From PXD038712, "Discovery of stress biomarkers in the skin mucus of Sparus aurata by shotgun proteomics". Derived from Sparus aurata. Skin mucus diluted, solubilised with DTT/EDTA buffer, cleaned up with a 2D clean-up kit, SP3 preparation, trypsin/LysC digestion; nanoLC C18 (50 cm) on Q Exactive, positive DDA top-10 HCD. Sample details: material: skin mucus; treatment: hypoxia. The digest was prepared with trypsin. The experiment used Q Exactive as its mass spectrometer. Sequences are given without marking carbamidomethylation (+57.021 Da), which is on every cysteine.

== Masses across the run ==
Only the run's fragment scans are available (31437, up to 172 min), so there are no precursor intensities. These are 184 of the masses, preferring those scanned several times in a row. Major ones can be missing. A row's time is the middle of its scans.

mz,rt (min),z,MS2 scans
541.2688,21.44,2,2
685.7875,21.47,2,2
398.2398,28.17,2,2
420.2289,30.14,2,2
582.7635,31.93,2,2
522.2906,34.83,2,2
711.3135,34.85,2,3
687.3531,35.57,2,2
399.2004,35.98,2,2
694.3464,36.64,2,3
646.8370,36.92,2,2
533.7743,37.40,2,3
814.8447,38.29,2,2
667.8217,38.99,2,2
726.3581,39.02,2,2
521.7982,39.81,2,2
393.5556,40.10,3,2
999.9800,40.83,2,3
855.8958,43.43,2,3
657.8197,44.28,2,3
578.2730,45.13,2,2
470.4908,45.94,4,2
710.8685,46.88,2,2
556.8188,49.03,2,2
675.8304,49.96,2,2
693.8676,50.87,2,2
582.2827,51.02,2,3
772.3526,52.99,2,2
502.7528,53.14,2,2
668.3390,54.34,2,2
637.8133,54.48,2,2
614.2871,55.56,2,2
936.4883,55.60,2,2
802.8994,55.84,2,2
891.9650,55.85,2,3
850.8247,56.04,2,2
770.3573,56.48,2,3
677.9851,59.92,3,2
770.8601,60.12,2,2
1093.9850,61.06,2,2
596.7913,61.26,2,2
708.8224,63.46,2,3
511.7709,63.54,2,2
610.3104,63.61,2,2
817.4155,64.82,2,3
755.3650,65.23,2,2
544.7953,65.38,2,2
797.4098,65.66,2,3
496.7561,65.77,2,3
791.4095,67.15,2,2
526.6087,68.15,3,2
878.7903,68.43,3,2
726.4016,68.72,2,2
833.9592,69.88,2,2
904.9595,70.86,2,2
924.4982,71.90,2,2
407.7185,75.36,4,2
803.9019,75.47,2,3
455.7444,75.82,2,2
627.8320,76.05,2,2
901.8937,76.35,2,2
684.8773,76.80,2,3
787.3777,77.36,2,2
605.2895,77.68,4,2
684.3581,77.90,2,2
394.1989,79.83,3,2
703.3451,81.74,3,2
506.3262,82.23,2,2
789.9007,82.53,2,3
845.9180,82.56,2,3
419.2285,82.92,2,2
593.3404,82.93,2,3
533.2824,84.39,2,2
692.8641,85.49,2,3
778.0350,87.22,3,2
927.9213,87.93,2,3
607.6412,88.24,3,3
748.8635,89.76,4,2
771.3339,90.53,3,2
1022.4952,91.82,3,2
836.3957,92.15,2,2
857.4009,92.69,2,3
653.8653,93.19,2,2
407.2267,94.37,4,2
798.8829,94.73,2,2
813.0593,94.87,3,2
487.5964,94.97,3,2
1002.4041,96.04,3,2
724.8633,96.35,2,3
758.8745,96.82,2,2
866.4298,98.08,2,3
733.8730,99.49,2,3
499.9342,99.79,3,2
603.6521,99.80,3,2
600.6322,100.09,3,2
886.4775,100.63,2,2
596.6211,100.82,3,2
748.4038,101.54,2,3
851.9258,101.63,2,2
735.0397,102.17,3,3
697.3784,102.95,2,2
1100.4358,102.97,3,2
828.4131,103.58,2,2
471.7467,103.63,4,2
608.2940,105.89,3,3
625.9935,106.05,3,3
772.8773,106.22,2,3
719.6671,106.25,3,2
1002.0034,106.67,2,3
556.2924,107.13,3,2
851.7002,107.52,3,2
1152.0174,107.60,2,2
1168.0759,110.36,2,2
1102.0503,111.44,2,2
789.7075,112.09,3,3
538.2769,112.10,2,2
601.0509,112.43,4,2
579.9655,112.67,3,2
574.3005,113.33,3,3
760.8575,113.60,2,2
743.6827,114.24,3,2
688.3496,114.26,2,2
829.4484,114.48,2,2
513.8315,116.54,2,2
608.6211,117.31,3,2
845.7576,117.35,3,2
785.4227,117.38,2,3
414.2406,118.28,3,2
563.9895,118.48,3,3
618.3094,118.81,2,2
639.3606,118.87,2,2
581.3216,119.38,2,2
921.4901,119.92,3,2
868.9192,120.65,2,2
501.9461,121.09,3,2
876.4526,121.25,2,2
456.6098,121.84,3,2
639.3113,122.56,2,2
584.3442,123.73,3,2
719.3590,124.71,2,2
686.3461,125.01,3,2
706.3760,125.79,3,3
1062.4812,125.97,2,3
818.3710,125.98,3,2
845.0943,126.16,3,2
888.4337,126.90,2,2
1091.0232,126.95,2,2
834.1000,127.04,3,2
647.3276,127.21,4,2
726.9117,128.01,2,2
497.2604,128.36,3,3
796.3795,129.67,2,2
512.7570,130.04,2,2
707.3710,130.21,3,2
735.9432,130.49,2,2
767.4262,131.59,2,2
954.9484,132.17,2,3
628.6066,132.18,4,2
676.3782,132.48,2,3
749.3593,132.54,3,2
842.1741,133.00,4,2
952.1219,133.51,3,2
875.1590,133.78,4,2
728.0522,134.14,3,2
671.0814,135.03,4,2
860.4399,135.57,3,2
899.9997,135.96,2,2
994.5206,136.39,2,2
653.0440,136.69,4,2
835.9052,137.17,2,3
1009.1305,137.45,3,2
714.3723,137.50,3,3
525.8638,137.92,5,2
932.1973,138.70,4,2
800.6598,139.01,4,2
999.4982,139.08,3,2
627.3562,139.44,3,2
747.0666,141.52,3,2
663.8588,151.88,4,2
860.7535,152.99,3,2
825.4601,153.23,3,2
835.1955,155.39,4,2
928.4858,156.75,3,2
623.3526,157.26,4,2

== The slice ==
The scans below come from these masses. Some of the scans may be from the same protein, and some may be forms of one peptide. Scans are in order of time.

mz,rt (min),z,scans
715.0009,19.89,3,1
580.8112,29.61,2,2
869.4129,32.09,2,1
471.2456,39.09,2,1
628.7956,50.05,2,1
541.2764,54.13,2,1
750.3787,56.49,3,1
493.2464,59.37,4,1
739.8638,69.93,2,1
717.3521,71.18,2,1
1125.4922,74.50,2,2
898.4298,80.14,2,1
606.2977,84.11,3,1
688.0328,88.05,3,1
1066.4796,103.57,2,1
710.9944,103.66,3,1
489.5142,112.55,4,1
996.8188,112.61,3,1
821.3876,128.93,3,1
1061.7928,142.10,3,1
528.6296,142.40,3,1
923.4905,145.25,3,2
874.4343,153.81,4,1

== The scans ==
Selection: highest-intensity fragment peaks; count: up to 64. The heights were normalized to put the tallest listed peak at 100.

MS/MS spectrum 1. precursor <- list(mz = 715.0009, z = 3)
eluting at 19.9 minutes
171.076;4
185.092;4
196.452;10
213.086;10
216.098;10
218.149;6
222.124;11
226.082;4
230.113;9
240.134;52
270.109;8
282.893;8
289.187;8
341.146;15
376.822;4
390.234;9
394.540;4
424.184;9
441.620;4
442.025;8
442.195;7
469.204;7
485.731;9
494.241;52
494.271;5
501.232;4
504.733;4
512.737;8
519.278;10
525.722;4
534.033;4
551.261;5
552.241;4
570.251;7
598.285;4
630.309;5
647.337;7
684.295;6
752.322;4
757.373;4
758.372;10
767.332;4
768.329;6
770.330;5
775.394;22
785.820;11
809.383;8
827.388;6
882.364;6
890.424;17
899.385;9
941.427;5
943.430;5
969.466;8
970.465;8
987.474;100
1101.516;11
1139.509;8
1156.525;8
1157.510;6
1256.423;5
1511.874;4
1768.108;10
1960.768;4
Best match: EKPGDATQNTNPDQQETAAK
Certainty: very high, 99%
Explained peaks: 185.092 int. PD-CO, 213.086 int. PD, 216.098 int. NT, 218.149 y2, 230.113 int. TQ, 240.134 b2-H2O, 270.109 int. PGD, 289.187 y3, 341.146 int. PDQ, 390.234 y4, 442.195 int. PGDAT, 469.204 int. PDQQ, 485.731 y9-NH3²⁺, 494.241 y9²⁺, 512.737 b10-H2O²⁺, 519.278 y5, 551.261 y10²⁺, 570.251 b11-NH3²⁺, 598.285 b6, 630.309 y6-NH3, 647.337 y6, 758.372 y7-NH3, 775.394 y7, 809.383 b8-H2O, 827.388 b8, 890.424 y8, 941.427 b9, 943.430 y18²⁺, 969.466 y9-H2O, 970.465 y9-H2O iso1, 987.474 y9, 1101.516 y10, 1156.525 b11

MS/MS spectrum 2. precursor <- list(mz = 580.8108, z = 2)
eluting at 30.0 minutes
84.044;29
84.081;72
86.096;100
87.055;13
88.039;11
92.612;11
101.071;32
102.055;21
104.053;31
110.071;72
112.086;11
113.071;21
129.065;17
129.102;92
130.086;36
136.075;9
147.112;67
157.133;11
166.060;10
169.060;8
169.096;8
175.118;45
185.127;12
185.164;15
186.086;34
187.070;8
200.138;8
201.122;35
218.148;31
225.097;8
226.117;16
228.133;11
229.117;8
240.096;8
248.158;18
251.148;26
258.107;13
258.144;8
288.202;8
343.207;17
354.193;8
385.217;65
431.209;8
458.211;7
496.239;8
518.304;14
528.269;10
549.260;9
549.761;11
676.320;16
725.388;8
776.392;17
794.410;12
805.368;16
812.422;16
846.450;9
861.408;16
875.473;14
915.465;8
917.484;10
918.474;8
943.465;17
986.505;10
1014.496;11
Best match: RLDPATASMAK
Certainty: very high, 99%
Explained peaks: 84.081 K-NH3 immonium, 86.096 L/I immonium, 88.039 D immonium, 104.053 M immonium, 112.086 R-NH3 immonium, 129.102 y1-H2O, 130.086 y1-NH3, 147.112 y1, 200.138 y2-H2O, 201.122 y2-NH3, 218.148 y2, 354.193 b7-H2O²⁺, 385.217 b3, 725.388 b7, 776.392 y8, 794.410 b8-H2O, 812.422 b8, 915.465 a9, 943.465 b9, 986.505 a10, 1014.496 b10

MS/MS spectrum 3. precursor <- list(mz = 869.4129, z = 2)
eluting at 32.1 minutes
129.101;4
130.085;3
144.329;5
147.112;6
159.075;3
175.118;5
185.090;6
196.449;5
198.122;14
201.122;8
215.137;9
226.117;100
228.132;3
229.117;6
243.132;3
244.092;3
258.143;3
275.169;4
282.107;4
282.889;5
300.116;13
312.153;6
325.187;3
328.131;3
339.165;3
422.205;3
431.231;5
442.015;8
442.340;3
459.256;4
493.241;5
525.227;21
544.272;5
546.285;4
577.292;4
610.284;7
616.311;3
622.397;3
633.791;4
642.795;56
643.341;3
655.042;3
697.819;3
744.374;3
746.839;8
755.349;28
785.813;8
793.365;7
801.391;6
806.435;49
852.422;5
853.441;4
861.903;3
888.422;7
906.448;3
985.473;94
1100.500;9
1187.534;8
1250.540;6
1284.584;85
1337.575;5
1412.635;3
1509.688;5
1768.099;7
Best match: EVPQPSDPSGGANAAAGGR
Certainty: very high, 99%
Explained peaks: 175.118 y1, 185.090 int. PS, 198.122 int. PQ-CO, 201.122 a2, 226.117 int. PQ, 229.117 b2, 282.107 int. PSD-H2O, 300.116 int. PSD, 325.187 int. VPQ, 431.231 y5, 493.241 y12²⁺, 525.227 int. PQPSD, 616.311 y7, 633.791 y15-H2O²⁺, 642.795 y15²⁺, 697.819 y16-H2O²⁺, 744.374 y9, 746.839 y17-NH3²⁺, 755.349 y17²⁺, 801.391 y10, 888.422 y11, 985.473 y12, 1100.500 y13, 1187.534 y14, 1284.584 y15, 1412.635 y16, 1509.688 y17

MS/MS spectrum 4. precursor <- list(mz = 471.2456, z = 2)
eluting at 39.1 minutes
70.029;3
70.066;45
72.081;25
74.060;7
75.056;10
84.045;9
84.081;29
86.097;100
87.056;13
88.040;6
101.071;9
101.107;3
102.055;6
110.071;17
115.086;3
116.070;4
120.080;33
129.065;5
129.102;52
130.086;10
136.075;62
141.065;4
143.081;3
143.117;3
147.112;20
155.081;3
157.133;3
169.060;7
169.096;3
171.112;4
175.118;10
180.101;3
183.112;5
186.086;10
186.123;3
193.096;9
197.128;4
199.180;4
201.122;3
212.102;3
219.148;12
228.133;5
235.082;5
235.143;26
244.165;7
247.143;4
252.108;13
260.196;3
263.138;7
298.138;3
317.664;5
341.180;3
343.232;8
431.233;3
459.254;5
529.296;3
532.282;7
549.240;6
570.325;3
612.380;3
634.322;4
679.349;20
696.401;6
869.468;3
Best match: YVFTQAGR
Certainty: high, 95%
Explained peaks: 72.081 V immonium, 74.060 T immonium, 84.045 Q-NH3 immonium, 101.071 Q immonium, 120.080 F immonium, 136.075 Y immonium, 175.118 y1, 235.143 a2, 263.138 b2, 431.233 y4, 532.282 y5, 679.349 y6

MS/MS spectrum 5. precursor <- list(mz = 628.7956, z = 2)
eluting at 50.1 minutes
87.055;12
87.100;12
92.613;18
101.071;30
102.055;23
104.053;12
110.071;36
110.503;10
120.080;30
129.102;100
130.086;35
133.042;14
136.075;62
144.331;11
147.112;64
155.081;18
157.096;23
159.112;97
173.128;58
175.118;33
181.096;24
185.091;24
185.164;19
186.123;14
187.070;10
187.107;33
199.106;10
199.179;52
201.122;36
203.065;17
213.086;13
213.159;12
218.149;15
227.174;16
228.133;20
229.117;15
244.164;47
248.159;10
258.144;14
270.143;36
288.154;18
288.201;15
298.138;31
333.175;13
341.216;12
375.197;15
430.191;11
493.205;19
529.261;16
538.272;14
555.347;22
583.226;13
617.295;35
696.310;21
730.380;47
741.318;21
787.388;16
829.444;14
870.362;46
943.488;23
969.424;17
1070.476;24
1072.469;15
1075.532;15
Best match: SVTVETFCGEK
Certainty: very high, 99%
Explained peaks: 102.055 E immonium, 120.080 F immonium, 129.102 y1-H2O, 130.086 y1-NH3, 133.042 C(cam) immonium, 147.112 y1, 159.112 a2, 187.107 b2, 258.144 y2-H2O, 270.143 b3-H2O, 288.154 b3, 333.175 y3, 493.205 y4, 741.318 y6, 870.362 y7, 969.424 y8, 1070.476 y9

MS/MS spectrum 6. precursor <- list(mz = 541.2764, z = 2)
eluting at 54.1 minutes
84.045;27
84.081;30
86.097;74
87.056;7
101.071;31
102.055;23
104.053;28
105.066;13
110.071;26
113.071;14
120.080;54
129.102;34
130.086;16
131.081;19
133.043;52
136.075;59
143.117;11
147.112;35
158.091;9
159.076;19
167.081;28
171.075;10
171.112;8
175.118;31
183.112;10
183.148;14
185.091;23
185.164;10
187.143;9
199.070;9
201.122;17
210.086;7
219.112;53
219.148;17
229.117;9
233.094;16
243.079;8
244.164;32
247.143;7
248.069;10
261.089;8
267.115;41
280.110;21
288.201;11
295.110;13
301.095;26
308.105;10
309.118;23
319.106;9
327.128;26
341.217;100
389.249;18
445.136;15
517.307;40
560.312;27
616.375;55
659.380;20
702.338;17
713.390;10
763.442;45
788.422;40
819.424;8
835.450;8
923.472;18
Best match: ASCFVQTLR
Certainty: very high, 99%
Explained peaks: 84.045 Q-NH3 immonium, 86.097 L/I immonium, 101.071 Q immonium, 120.080 F immonium, 131.081 a2, 133.043 C(cam) immonium, 158.091 y1-NH3, 159.076 b2, 175.118 y1, 288.201 y2, 301.095 b3-H2O, 319.106 b3, 389.249 y3, 517.307 y4, 616.375 y5, 763.442 y6, 923.472 y7

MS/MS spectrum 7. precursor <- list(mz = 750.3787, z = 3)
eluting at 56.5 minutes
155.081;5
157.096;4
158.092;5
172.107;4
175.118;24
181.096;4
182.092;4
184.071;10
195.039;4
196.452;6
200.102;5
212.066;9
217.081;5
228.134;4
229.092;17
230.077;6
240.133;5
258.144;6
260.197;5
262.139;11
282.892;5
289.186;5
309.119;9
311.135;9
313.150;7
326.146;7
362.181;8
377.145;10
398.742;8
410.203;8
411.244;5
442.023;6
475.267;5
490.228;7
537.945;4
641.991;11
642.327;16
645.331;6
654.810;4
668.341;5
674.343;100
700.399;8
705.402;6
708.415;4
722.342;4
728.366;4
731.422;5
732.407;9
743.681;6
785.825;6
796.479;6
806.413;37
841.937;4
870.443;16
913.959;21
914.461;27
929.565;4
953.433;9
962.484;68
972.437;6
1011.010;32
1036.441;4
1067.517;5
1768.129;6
Best match: NNPPSGAPTGTLCGEPSAPLRR
Certainty: high, 90%
Explained peaks: 158.092 y1-NH3, 175.118 y1, 212.066 b2-NH3, 229.092 b2, 309.119 b3-NH3, 313.150 int. PSGA, 326.146 b3, 398.742 y7²⁺, 410.203 int. PPSGA, 641.991 y19³⁺, 642.327 y19³⁺ iso1, 674.343 y20³⁺, 796.479 y7, 806.413 y15²⁺, 841.937 y16²⁺, 870.443 y17²⁺, 913.959 y18²⁺, 914.461 y18²⁺ iso1, 962.484 y19²⁺, 1011.010 y20²⁺

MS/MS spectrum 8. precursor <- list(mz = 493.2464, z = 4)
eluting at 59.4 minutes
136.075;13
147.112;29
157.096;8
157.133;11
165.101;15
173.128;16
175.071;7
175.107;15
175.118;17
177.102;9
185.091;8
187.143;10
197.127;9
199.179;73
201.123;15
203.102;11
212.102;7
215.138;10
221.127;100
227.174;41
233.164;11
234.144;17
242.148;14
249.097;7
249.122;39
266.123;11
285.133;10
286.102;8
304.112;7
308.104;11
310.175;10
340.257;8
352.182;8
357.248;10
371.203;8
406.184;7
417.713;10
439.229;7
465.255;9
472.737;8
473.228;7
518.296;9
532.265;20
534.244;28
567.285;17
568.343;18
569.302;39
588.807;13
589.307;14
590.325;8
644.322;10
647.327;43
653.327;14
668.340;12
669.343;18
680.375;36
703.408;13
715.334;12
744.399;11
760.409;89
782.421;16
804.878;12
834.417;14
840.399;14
Best match: TFLSSEELTQHQPTHSK
Certainty: very high, 99%
Explained peaks: 147.112 y1, 177.102 y3-H2O²⁺, 221.127 a2, 234.144 y2, 249.122 b2, 286.102 int. SSE-H2O, 304.112 int. SSE, 371.203 y3, 417.713 y7²⁺, 472.737 y8-H2O²⁺, 473.228 y8-NH3²⁺, 532.265 y9²⁺, 569.302 y5, 588.807 y10²⁺, 589.307 y10²⁺ iso1, 644.322 y11-H2O²⁺, 653.327 y11²⁺, 804.878 y14²⁺, 834.417 y7

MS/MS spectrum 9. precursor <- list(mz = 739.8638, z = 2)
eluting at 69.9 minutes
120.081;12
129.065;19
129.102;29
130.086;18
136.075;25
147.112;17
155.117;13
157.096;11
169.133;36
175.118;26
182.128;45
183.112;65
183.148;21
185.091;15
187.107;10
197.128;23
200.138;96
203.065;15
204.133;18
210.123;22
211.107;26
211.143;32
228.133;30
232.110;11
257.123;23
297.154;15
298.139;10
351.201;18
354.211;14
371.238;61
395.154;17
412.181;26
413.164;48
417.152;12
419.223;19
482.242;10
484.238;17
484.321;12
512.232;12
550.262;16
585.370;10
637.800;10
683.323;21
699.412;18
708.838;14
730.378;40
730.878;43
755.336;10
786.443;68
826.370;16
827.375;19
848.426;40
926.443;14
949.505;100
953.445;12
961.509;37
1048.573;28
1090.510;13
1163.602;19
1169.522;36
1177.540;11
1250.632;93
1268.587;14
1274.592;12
Best match: LPVSEANNTAMFGK
Certainty: high, 90%
Explained peaks: 120.081 F immonium, 129.102 y1-H2O, 130.086 y1-NH3, 147.112 y1, 183.148 a2, 187.107 y2-NH3, 204.133 y2, 211.143 b2, 351.201 y3, 482.242 y4, 683.323 y13²⁺, 953.445 y9, 1169.522 y11, 1268.587 y12
Apparently also in the isolation window: QVSDVYSNTLPVR, charge 2, m/z 739.39; its peaks: 175.118 y1, 228.133 b2, 371.238 y3, 484.321 y4, 585.370 y5, 699.412 y6, 786.443 y7, 949.505 y8, 1048.573 y9, 1163.602 y10, 1250.632 y11

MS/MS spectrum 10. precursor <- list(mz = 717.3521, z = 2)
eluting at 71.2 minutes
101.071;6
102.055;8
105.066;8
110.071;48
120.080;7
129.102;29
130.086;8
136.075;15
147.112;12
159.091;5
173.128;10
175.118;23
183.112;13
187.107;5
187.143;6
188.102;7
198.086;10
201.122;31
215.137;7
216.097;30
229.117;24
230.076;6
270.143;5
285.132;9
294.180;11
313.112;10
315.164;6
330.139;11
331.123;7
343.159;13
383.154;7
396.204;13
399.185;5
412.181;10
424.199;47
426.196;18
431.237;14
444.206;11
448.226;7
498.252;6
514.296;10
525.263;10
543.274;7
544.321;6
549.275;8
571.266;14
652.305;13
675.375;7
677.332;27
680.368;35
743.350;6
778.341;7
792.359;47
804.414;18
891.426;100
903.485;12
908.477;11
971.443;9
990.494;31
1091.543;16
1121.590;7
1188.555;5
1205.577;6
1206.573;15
Best match: LDNTVVDQTSWR
Certainty: very high, 99%
Explained peaks: 101.071 Q immonium, 159.091 W immonium, 175.118 y1, 188.102 int. NT-CO, 198.086 int. NT-H2O, 201.122 a2, 216.097 int. NT, 229.117 b2, 230.076 int. DN, 313.112 int. DNT-H2O, 315.164 a3, 331.123 int. DNT, 343.159 b3, 426.196 b4-H2O, 444.206 b4, 448.226 y3, 525.263 b5-H2O, 543.274 b5, 549.275 y4, 677.332 y5, 792.359 y6, 891.426 y7, 990.494 y8, 1091.543 y9, 1188.555 y10-NH3, 1205.577 y10

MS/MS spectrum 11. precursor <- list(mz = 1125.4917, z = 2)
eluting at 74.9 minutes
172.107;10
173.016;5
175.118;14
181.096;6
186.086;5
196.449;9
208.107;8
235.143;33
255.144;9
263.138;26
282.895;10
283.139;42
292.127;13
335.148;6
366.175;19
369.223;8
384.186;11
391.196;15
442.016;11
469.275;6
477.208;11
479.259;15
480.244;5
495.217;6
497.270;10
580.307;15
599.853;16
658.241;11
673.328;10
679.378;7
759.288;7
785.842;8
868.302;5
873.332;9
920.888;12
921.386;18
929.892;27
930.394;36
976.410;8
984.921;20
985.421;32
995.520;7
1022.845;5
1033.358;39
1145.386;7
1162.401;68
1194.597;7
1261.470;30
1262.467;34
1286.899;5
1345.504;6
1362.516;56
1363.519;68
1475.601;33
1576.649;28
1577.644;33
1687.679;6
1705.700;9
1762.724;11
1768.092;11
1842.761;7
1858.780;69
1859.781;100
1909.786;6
Best match: not identified

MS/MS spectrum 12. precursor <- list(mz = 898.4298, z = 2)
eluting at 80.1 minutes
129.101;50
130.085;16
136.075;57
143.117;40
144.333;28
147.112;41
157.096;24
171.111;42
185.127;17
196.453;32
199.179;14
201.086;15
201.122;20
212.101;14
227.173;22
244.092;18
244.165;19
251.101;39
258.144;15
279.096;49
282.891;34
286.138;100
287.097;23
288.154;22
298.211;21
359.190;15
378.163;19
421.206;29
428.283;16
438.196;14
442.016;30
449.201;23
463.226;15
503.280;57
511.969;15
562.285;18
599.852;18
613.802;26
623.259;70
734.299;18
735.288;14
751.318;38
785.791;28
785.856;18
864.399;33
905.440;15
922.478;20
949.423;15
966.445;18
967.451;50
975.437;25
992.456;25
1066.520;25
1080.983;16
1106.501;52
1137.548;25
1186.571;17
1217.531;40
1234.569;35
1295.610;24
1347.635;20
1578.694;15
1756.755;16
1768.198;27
Best match: AVDYLQNQLQCCGVK
Certainty: very high, 99%
Explained peaks: 129.101 y1-H2O, 130.085 y1-NH3, 136.075 Y immonium, 143.117 a2, 147.112 y1, 157.096 int. GV, 171.111 b2, 251.101 int. DY-CO, 258.144 a3, 279.096 int. DY, 286.138 b3, 378.163 int. VDY, 421.206 a4, 449.201 b4, 463.226 y4, 562.285 b5, 623.259 y5, 751.318 y6, 864.399 y7, 975.437 y8-NH3, 992.456 y8, 1106.501 y9, 1217.531 y10-NH3, 1234.569 y10, 1347.635 y11

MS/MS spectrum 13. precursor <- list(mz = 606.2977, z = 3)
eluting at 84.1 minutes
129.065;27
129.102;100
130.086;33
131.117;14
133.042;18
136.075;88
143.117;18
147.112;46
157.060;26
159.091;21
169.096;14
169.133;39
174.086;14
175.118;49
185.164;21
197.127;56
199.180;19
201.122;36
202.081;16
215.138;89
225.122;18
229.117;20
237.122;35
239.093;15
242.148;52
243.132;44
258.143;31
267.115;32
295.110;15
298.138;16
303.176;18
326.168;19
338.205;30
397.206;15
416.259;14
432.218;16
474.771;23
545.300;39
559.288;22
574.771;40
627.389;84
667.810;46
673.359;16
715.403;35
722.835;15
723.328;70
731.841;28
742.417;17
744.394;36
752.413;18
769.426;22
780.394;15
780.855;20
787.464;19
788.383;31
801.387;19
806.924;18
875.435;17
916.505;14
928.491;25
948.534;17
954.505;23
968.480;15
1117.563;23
Best match: GALINCANCQGLLEQR
Certainty: very high, 98%
Explained peaks: 129.065 b2, 133.042 C(cam) immonium, 175.118 y1, 242.148 b3, 303.176 y2, 432.218 y3, 545.300 y4, 715.403 y6

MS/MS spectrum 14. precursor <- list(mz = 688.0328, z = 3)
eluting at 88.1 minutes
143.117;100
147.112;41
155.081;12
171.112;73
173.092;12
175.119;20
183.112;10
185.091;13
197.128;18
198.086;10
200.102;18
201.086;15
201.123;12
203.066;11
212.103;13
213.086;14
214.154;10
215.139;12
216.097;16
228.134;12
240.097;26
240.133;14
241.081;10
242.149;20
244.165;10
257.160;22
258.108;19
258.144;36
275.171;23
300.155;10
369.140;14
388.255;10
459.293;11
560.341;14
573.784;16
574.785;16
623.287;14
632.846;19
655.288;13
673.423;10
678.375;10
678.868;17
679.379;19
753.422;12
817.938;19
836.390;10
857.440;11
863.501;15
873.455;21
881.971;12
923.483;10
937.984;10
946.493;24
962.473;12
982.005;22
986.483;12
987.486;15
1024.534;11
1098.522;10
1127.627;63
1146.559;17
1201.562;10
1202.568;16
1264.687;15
Best match: VAEQELQHPDLELTAIQK
Certainty: very high, 99%
Explained peaks: 143.117 a2, 147.112 y1, 155.081 int. TA-H2O, 171.112 b2, 173.092 int. TA, 185.091 int. PD-CO, 197.128 int. LT-H2O, 201.086 int. AE, 213.086 int. PD, 214.154 int. LQ-CO, 215.139 int. LT, 240.097 int. EQ-H2O, 242.149 int. LQ, 257.160 y2-H2O, 258.108 int. EQ, 258.144 y2-NH3, 275.171 y2, 300.155 b3, 388.255 y3, 459.293 y4, 560.341 y5, 632.846 y11²⁺, 673.423 y6, 753.422 y13²⁺, 817.938 y14²⁺, 873.455 y15-NH3²⁺, 881.971 y15²⁺, 937.984 y16-NH3²⁺, 946.493 y16²⁺, 982.005 y17²⁺, 1127.627 y10, 1264.687 y11

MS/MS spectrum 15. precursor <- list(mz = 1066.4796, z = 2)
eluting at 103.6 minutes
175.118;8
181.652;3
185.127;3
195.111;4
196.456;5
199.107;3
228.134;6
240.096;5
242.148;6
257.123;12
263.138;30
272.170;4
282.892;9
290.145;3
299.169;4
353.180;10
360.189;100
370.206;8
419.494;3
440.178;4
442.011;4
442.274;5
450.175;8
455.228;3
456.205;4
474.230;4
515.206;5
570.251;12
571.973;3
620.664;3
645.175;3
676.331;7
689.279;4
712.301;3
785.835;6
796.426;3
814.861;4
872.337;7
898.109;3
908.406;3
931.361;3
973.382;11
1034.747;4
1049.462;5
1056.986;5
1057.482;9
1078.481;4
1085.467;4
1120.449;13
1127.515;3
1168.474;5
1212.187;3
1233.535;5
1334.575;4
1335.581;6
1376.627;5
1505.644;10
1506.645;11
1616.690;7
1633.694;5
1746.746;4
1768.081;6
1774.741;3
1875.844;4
Best match: QQLQ(deam)QGNTLFTCYVCDR
Certainty: moderate, 80%
Explained peaks: 175.118 y1, 240.096 b2-NH3, 257.123 b2, 290.145 y2, 353.180 b3-NH3, 370.206 b3, 450.175 y3, 712.301 y5, 872.337 y6, 973.382 y7, 1057.482 p-H2O²⁺, 1120.449 y8, 1233.535 y9, 1334.575 y10, 1505.644 y12, 1506.645 y12 iso1, 1616.690 y13-NH3, 1633.694 y13, 1875.844 y15

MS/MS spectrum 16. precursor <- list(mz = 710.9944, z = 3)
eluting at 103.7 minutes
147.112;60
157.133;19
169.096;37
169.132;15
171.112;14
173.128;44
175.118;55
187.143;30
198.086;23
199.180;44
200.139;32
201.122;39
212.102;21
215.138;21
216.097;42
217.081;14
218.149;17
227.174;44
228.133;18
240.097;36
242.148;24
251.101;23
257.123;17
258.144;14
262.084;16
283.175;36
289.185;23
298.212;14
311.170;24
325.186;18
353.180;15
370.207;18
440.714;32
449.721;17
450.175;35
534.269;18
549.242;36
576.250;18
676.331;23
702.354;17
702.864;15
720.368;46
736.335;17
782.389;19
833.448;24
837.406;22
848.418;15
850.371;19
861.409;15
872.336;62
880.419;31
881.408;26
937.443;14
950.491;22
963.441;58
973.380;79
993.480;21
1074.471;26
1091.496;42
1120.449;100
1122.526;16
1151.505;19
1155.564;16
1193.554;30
Best match: QQLQQGNTLFTCYVCDR
Certainty: very high, 99%
Explained peaks: 175.118 y1, 240.097 b2-NH3, 257.123 b2, 353.180 b3-NH3, 370.207 b3, 450.175 y3, 549.242 y4, 872.336 y6, 880.419 b8-H2O, 881.408 b8-NH3, 973.380 y7, 1120.449 y8

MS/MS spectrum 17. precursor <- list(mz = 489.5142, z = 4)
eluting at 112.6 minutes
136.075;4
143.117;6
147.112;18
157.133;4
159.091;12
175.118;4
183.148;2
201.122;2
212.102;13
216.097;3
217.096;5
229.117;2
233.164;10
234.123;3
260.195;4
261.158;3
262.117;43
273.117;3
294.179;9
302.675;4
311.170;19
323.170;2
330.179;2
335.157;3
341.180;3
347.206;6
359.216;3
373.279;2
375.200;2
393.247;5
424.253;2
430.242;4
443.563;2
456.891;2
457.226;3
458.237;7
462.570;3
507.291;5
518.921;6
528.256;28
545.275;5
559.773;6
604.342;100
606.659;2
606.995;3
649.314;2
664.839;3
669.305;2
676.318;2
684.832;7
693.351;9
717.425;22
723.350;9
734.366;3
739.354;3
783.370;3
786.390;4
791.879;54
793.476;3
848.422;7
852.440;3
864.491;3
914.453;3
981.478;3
Best match: HYRPDLTREEAVDLLK
Certainty: very high, 99%
Explained peaks: 136.075 Y immonium, 147.112 y1, 229.117 b3²⁺, 260.195 y2, 335.157 b5²⁺, 373.279 y3, 456.891 b11³⁺, 457.226 b3, 528.256 b13³⁺, 606.659 y15³⁺, 606.995 y15³⁺ iso1, 649.314 b10²⁺, 669.305 b5, 676.318 b11-NH3²⁺, 684.832 b11²⁺, 734.366 b12²⁺, 783.370 b13-NH3²⁺, 791.879 b13²⁺, 848.422 b14²⁺

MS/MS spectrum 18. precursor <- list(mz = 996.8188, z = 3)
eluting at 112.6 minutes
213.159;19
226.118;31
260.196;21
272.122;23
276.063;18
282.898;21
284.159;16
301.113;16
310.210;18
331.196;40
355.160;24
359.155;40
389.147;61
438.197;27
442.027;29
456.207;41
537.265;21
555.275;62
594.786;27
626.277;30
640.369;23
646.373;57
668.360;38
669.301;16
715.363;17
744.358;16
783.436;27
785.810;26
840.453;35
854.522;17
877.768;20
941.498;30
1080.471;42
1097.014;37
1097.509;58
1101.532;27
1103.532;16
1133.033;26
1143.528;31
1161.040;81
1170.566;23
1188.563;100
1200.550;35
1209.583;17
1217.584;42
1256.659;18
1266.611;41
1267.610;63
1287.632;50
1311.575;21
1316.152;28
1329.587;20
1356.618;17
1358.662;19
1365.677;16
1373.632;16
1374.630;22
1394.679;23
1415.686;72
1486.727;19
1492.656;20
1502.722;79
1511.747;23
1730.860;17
Best match: VGDSPVIGAGGYADNLSGAVSCTGHGESILK
Certainty: very high, 99%
Explained peaks: 213.159 int. VI, 260.196 y2, 272.122 b3, 284.159 int. SPV, 301.113 int. ADN, 310.210 int. PVI, 359.155 b4, 438.197 b5-H2O, 456.207 b5, 537.265 b6-H2O, 555.275 b6, 594.786 y11²⁺, 640.369 a7, 646.373 y6, 668.360 b7, 783.436 y7, 840.453 y8, 941.498 y9, 1097.014 y22²⁺, 1097.509 y22²⁺ iso1, 1101.532 y10, 1161.040 y24²⁺, 1188.563 y11, 1200.550 b26²⁺, 1217.584 y25²⁺, 1287.632 y12, 1358.662 y13, 1373.632 b15, 1374.630 b15 iso1, 1415.686 y14, 1502.722 y15

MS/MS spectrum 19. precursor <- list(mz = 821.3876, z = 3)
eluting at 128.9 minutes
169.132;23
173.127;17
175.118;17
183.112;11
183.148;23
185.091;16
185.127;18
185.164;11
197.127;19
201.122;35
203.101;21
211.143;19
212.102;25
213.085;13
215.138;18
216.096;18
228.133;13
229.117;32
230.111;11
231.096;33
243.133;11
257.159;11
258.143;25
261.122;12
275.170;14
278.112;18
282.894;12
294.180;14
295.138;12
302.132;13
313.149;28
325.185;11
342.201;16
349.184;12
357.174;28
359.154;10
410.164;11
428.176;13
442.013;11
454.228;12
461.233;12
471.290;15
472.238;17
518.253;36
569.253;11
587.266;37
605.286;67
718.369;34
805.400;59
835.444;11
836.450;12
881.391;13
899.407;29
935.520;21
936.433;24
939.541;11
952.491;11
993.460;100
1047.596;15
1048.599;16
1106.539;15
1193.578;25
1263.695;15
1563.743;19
Best match: TEAGLDPNTPLCSLGMSLSGGEQK
Certainty: very high, 99%
Explained peaks: 173.127 int. SL-CO, 183.112 int. SL-H2O, 183.148 int. PL-CO, 201.122 int. SL, 203.101 a2, 211.143 int. PL, 212.102 int. PN, 213.085 b2-H2O, 216.096 int. NT, 229.117 int. LD, 231.096 b2, 257.159 y2-H2O, 258.143 y2-NH3, 275.170 y2, 295.138 int. PNT-H2O, 302.132 b3, 313.149 int. PNT, 357.174 int. AGLD, 359.154 b4, 428.176 int. DPNT, 454.228 b5-H2O, 461.233 y4, 472.238 b5, 518.253 y5, 569.253 b6-H2O, 587.266 b6, 605.286 y6, 718.369 y7, 805.400 y8, 881.391 b9-H2O, 899.407 b9, 936.433 y9, 993.460 y10, 1106.539 y11, 1193.578 y12, 1563.743 y15

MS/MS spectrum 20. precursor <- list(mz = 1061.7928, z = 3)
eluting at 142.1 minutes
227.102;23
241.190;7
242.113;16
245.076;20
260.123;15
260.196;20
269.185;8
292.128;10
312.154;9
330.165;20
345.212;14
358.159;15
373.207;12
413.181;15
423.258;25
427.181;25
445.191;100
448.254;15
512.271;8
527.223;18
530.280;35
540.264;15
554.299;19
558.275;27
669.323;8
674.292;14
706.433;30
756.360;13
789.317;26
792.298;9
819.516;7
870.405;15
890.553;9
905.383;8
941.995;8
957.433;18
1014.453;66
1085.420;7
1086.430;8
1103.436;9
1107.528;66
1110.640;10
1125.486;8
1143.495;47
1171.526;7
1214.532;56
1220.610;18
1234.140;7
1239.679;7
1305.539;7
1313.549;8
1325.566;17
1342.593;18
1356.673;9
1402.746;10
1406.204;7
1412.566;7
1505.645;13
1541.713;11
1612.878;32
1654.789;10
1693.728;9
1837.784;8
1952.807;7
Best match: SLEDIPEWNFDGSSTYQAEGSNSDMYLK
Certainty: very high, 99%
Explained peaks: 227.102 int. PE, 245.076 int. ED, 260.196 y2, 292.128 int. YQ, 312.154 b3-H2O, 330.165 b3, 358.159 int. LED, 413.181 int. PEW, 423.258 y3, 427.181 b4-H2O, 445.191 b4, 527.223 int. PEWN, 530.280 a5, 540.264 b5-H2O, 554.299 y4, 558.275 b5, 669.323 y5, 674.292 int. PEWNF, 756.360 y6, 789.317 int. PEWNFD, 870.405 y7, 957.433 y8, 1014.453 y9, 1125.486 y10-H2O, 1143.495 y10, 1214.532 y11, 1313.549 y23²⁺, 1325.566 y12-NH3, 1342.593 y12, 1505.645 y13, 1693.728 y15, 1837.784 y17, 1952.807 y18

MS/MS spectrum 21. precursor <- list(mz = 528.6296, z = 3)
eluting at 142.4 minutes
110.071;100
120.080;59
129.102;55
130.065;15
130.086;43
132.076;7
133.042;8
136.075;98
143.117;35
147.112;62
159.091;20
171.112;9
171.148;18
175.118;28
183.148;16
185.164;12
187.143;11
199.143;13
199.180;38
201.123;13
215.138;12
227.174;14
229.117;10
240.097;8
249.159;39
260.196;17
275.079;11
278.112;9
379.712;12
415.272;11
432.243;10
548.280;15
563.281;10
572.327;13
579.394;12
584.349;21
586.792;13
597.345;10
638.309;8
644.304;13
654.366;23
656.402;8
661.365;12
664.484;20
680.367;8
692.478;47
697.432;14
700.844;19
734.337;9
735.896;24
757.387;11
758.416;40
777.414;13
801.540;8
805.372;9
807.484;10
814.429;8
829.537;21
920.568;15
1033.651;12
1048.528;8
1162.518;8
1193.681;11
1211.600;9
Best match: IYNCIIRPFFLK
Certainty: very high, 99%
Explained peaks: 120.080 F immonium, 129.102 y1-H2O, 130.086 y1-NH3, 133.042 C(cam) immonium, 136.075 Y immonium, 147.112 y1, 249.159 a2, 260.196 y2, 597.345 y9²⁺, 654.366 y10²⁺, 735.896 y11²⁺, 807.484 y6, 920.568 y7, 1033.651 y8, 1193.681 y9

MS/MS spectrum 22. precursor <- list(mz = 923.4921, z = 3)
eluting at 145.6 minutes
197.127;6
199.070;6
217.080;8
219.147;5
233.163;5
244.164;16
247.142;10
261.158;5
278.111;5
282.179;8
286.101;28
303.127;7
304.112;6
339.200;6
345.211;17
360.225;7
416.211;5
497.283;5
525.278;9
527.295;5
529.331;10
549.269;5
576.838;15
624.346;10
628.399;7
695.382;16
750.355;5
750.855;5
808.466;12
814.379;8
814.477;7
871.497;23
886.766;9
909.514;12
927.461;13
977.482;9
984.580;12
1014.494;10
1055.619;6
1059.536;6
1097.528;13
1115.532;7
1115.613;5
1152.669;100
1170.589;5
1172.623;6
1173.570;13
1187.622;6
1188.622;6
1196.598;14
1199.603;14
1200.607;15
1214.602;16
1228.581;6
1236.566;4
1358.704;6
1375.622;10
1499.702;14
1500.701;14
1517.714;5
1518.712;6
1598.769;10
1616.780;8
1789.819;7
Best match: no reliable match

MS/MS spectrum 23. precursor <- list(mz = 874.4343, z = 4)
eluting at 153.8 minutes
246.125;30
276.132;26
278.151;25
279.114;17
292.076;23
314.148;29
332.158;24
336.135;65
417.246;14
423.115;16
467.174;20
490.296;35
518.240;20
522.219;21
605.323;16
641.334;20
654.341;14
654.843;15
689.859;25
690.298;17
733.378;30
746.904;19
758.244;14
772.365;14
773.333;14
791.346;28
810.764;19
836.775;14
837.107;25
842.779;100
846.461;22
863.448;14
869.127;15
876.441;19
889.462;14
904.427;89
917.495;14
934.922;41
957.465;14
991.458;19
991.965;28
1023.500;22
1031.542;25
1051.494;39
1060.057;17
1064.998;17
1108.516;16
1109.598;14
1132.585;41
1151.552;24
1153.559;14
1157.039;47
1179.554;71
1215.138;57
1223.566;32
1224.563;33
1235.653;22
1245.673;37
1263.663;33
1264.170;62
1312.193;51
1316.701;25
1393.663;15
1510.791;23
Best match: GMFMMCIPPPNVTGSLHLGHALTNAIQDTLTR isolated at M+1
Certainty: very high, 99%
Explained peaks: 336.135 b3, 423.115 int. MMC, 467.174 b4, 490.296 y4, 605.323 y5, 733.378 y6, 758.244 b6, 842.779 y24³⁺, 846.461 y7, 917.495 y8, 1031.542 y9, 1060.057 y20²⁺, 1109.598 y21²⁺, 1132.585 y10, 1215.138 y23²⁺, 1223.566 b23-NH3²⁺, 1245.673 y11, 1263.663 y24²⁺, 1264.170 y24²⁺ iso1, 1312.193 y25²⁺, 1316.701 y12, 1510.791 y14

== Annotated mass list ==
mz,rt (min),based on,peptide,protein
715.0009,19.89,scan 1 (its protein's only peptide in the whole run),EKPGDATQNTNPDQQETAAK,TCERG1 (rests on one peptide)
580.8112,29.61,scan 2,RLDPATASMAK,ACADL
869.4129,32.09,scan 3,EVPQPSDPSGGANAAAGGR,jpt1
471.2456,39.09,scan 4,YVFTQAGR,NAGK
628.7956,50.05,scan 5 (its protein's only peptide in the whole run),SVTVETFCGEK,CENPV (rests on one peptide)
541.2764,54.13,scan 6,ASCFVQTLR,Extracellular matrix protein 1b (A0A671X3S3)
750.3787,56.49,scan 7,NNPPSGAPTGTLCGEPSAPLRR,jpt1
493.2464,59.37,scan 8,TFLSSEELTQHQPTHSK,znf576.2
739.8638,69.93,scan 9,LPVSEANNTAMFGK,PDS5A
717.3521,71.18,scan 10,LDNTVVDQTSWR,PKN2
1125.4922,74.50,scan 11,not assigned,-
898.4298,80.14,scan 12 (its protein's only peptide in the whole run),AVDYLQNQLQCCGVK,tspan36 (rests on one peptide)
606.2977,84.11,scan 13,GALINCANCQGLLEQR,Zgc:85932 (A0A671WES0)
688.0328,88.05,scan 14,VAEQELQHPDLELTAIQK,PKN2
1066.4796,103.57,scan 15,QQLQ(deam)QGNTLFTCYVCDR (uncertain),"znf576.2, if the peptide is right"
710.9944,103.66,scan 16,QQLQQGNTLFTCYVCDR,znf576.2
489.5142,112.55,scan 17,HYRPDLTREEAVDLLK,PSMB2
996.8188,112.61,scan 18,VGDSPVIGAGGYADNLSGAVSCTGHGESILK,si:dkey-103j14.5
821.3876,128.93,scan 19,TEAGLDPNTPLCSLGMSLSGGEQK,NAGK
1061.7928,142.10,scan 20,SLEDIPEWNFDGSSTYQAEGSNSDMYLK,Glutamine synthetase (A0A671YVC0)
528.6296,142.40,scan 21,IYNCIIRPFFLK,REEP5
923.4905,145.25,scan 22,not assigned,-
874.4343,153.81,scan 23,GMFMMCIPPPNVTGSLHLGHALTNAIQDTLTR isolated at M+1,VARS1

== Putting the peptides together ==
- Scans 3 and 7: 2 peptides of Jupiter microtubule associated homolog 1b (jpt1, A0A671XB28). These scans cover residues 63-84 and 143-161 of its 174 residues.
- Scans 4 and 19: 2 peptides of N-acetyl-D-glucosamine kinase (NAGK, A0A671VP11). These scans cover residues 63-86 and 236-243 of its 354 residues.
- Scans 8 and 16: 2 peptides of Putative zinc finger protein 66 (znf576.2, A0A671XIS4). These scans cover residues 83-116 of its 415 residues. Scan 15 may belong here too.
- Scans 10 and 14: 2 peptides of protein kinase C (PKN2, A0A671XPI9). These scans cover residues 451-462 and 671-688 of its 1032 residues.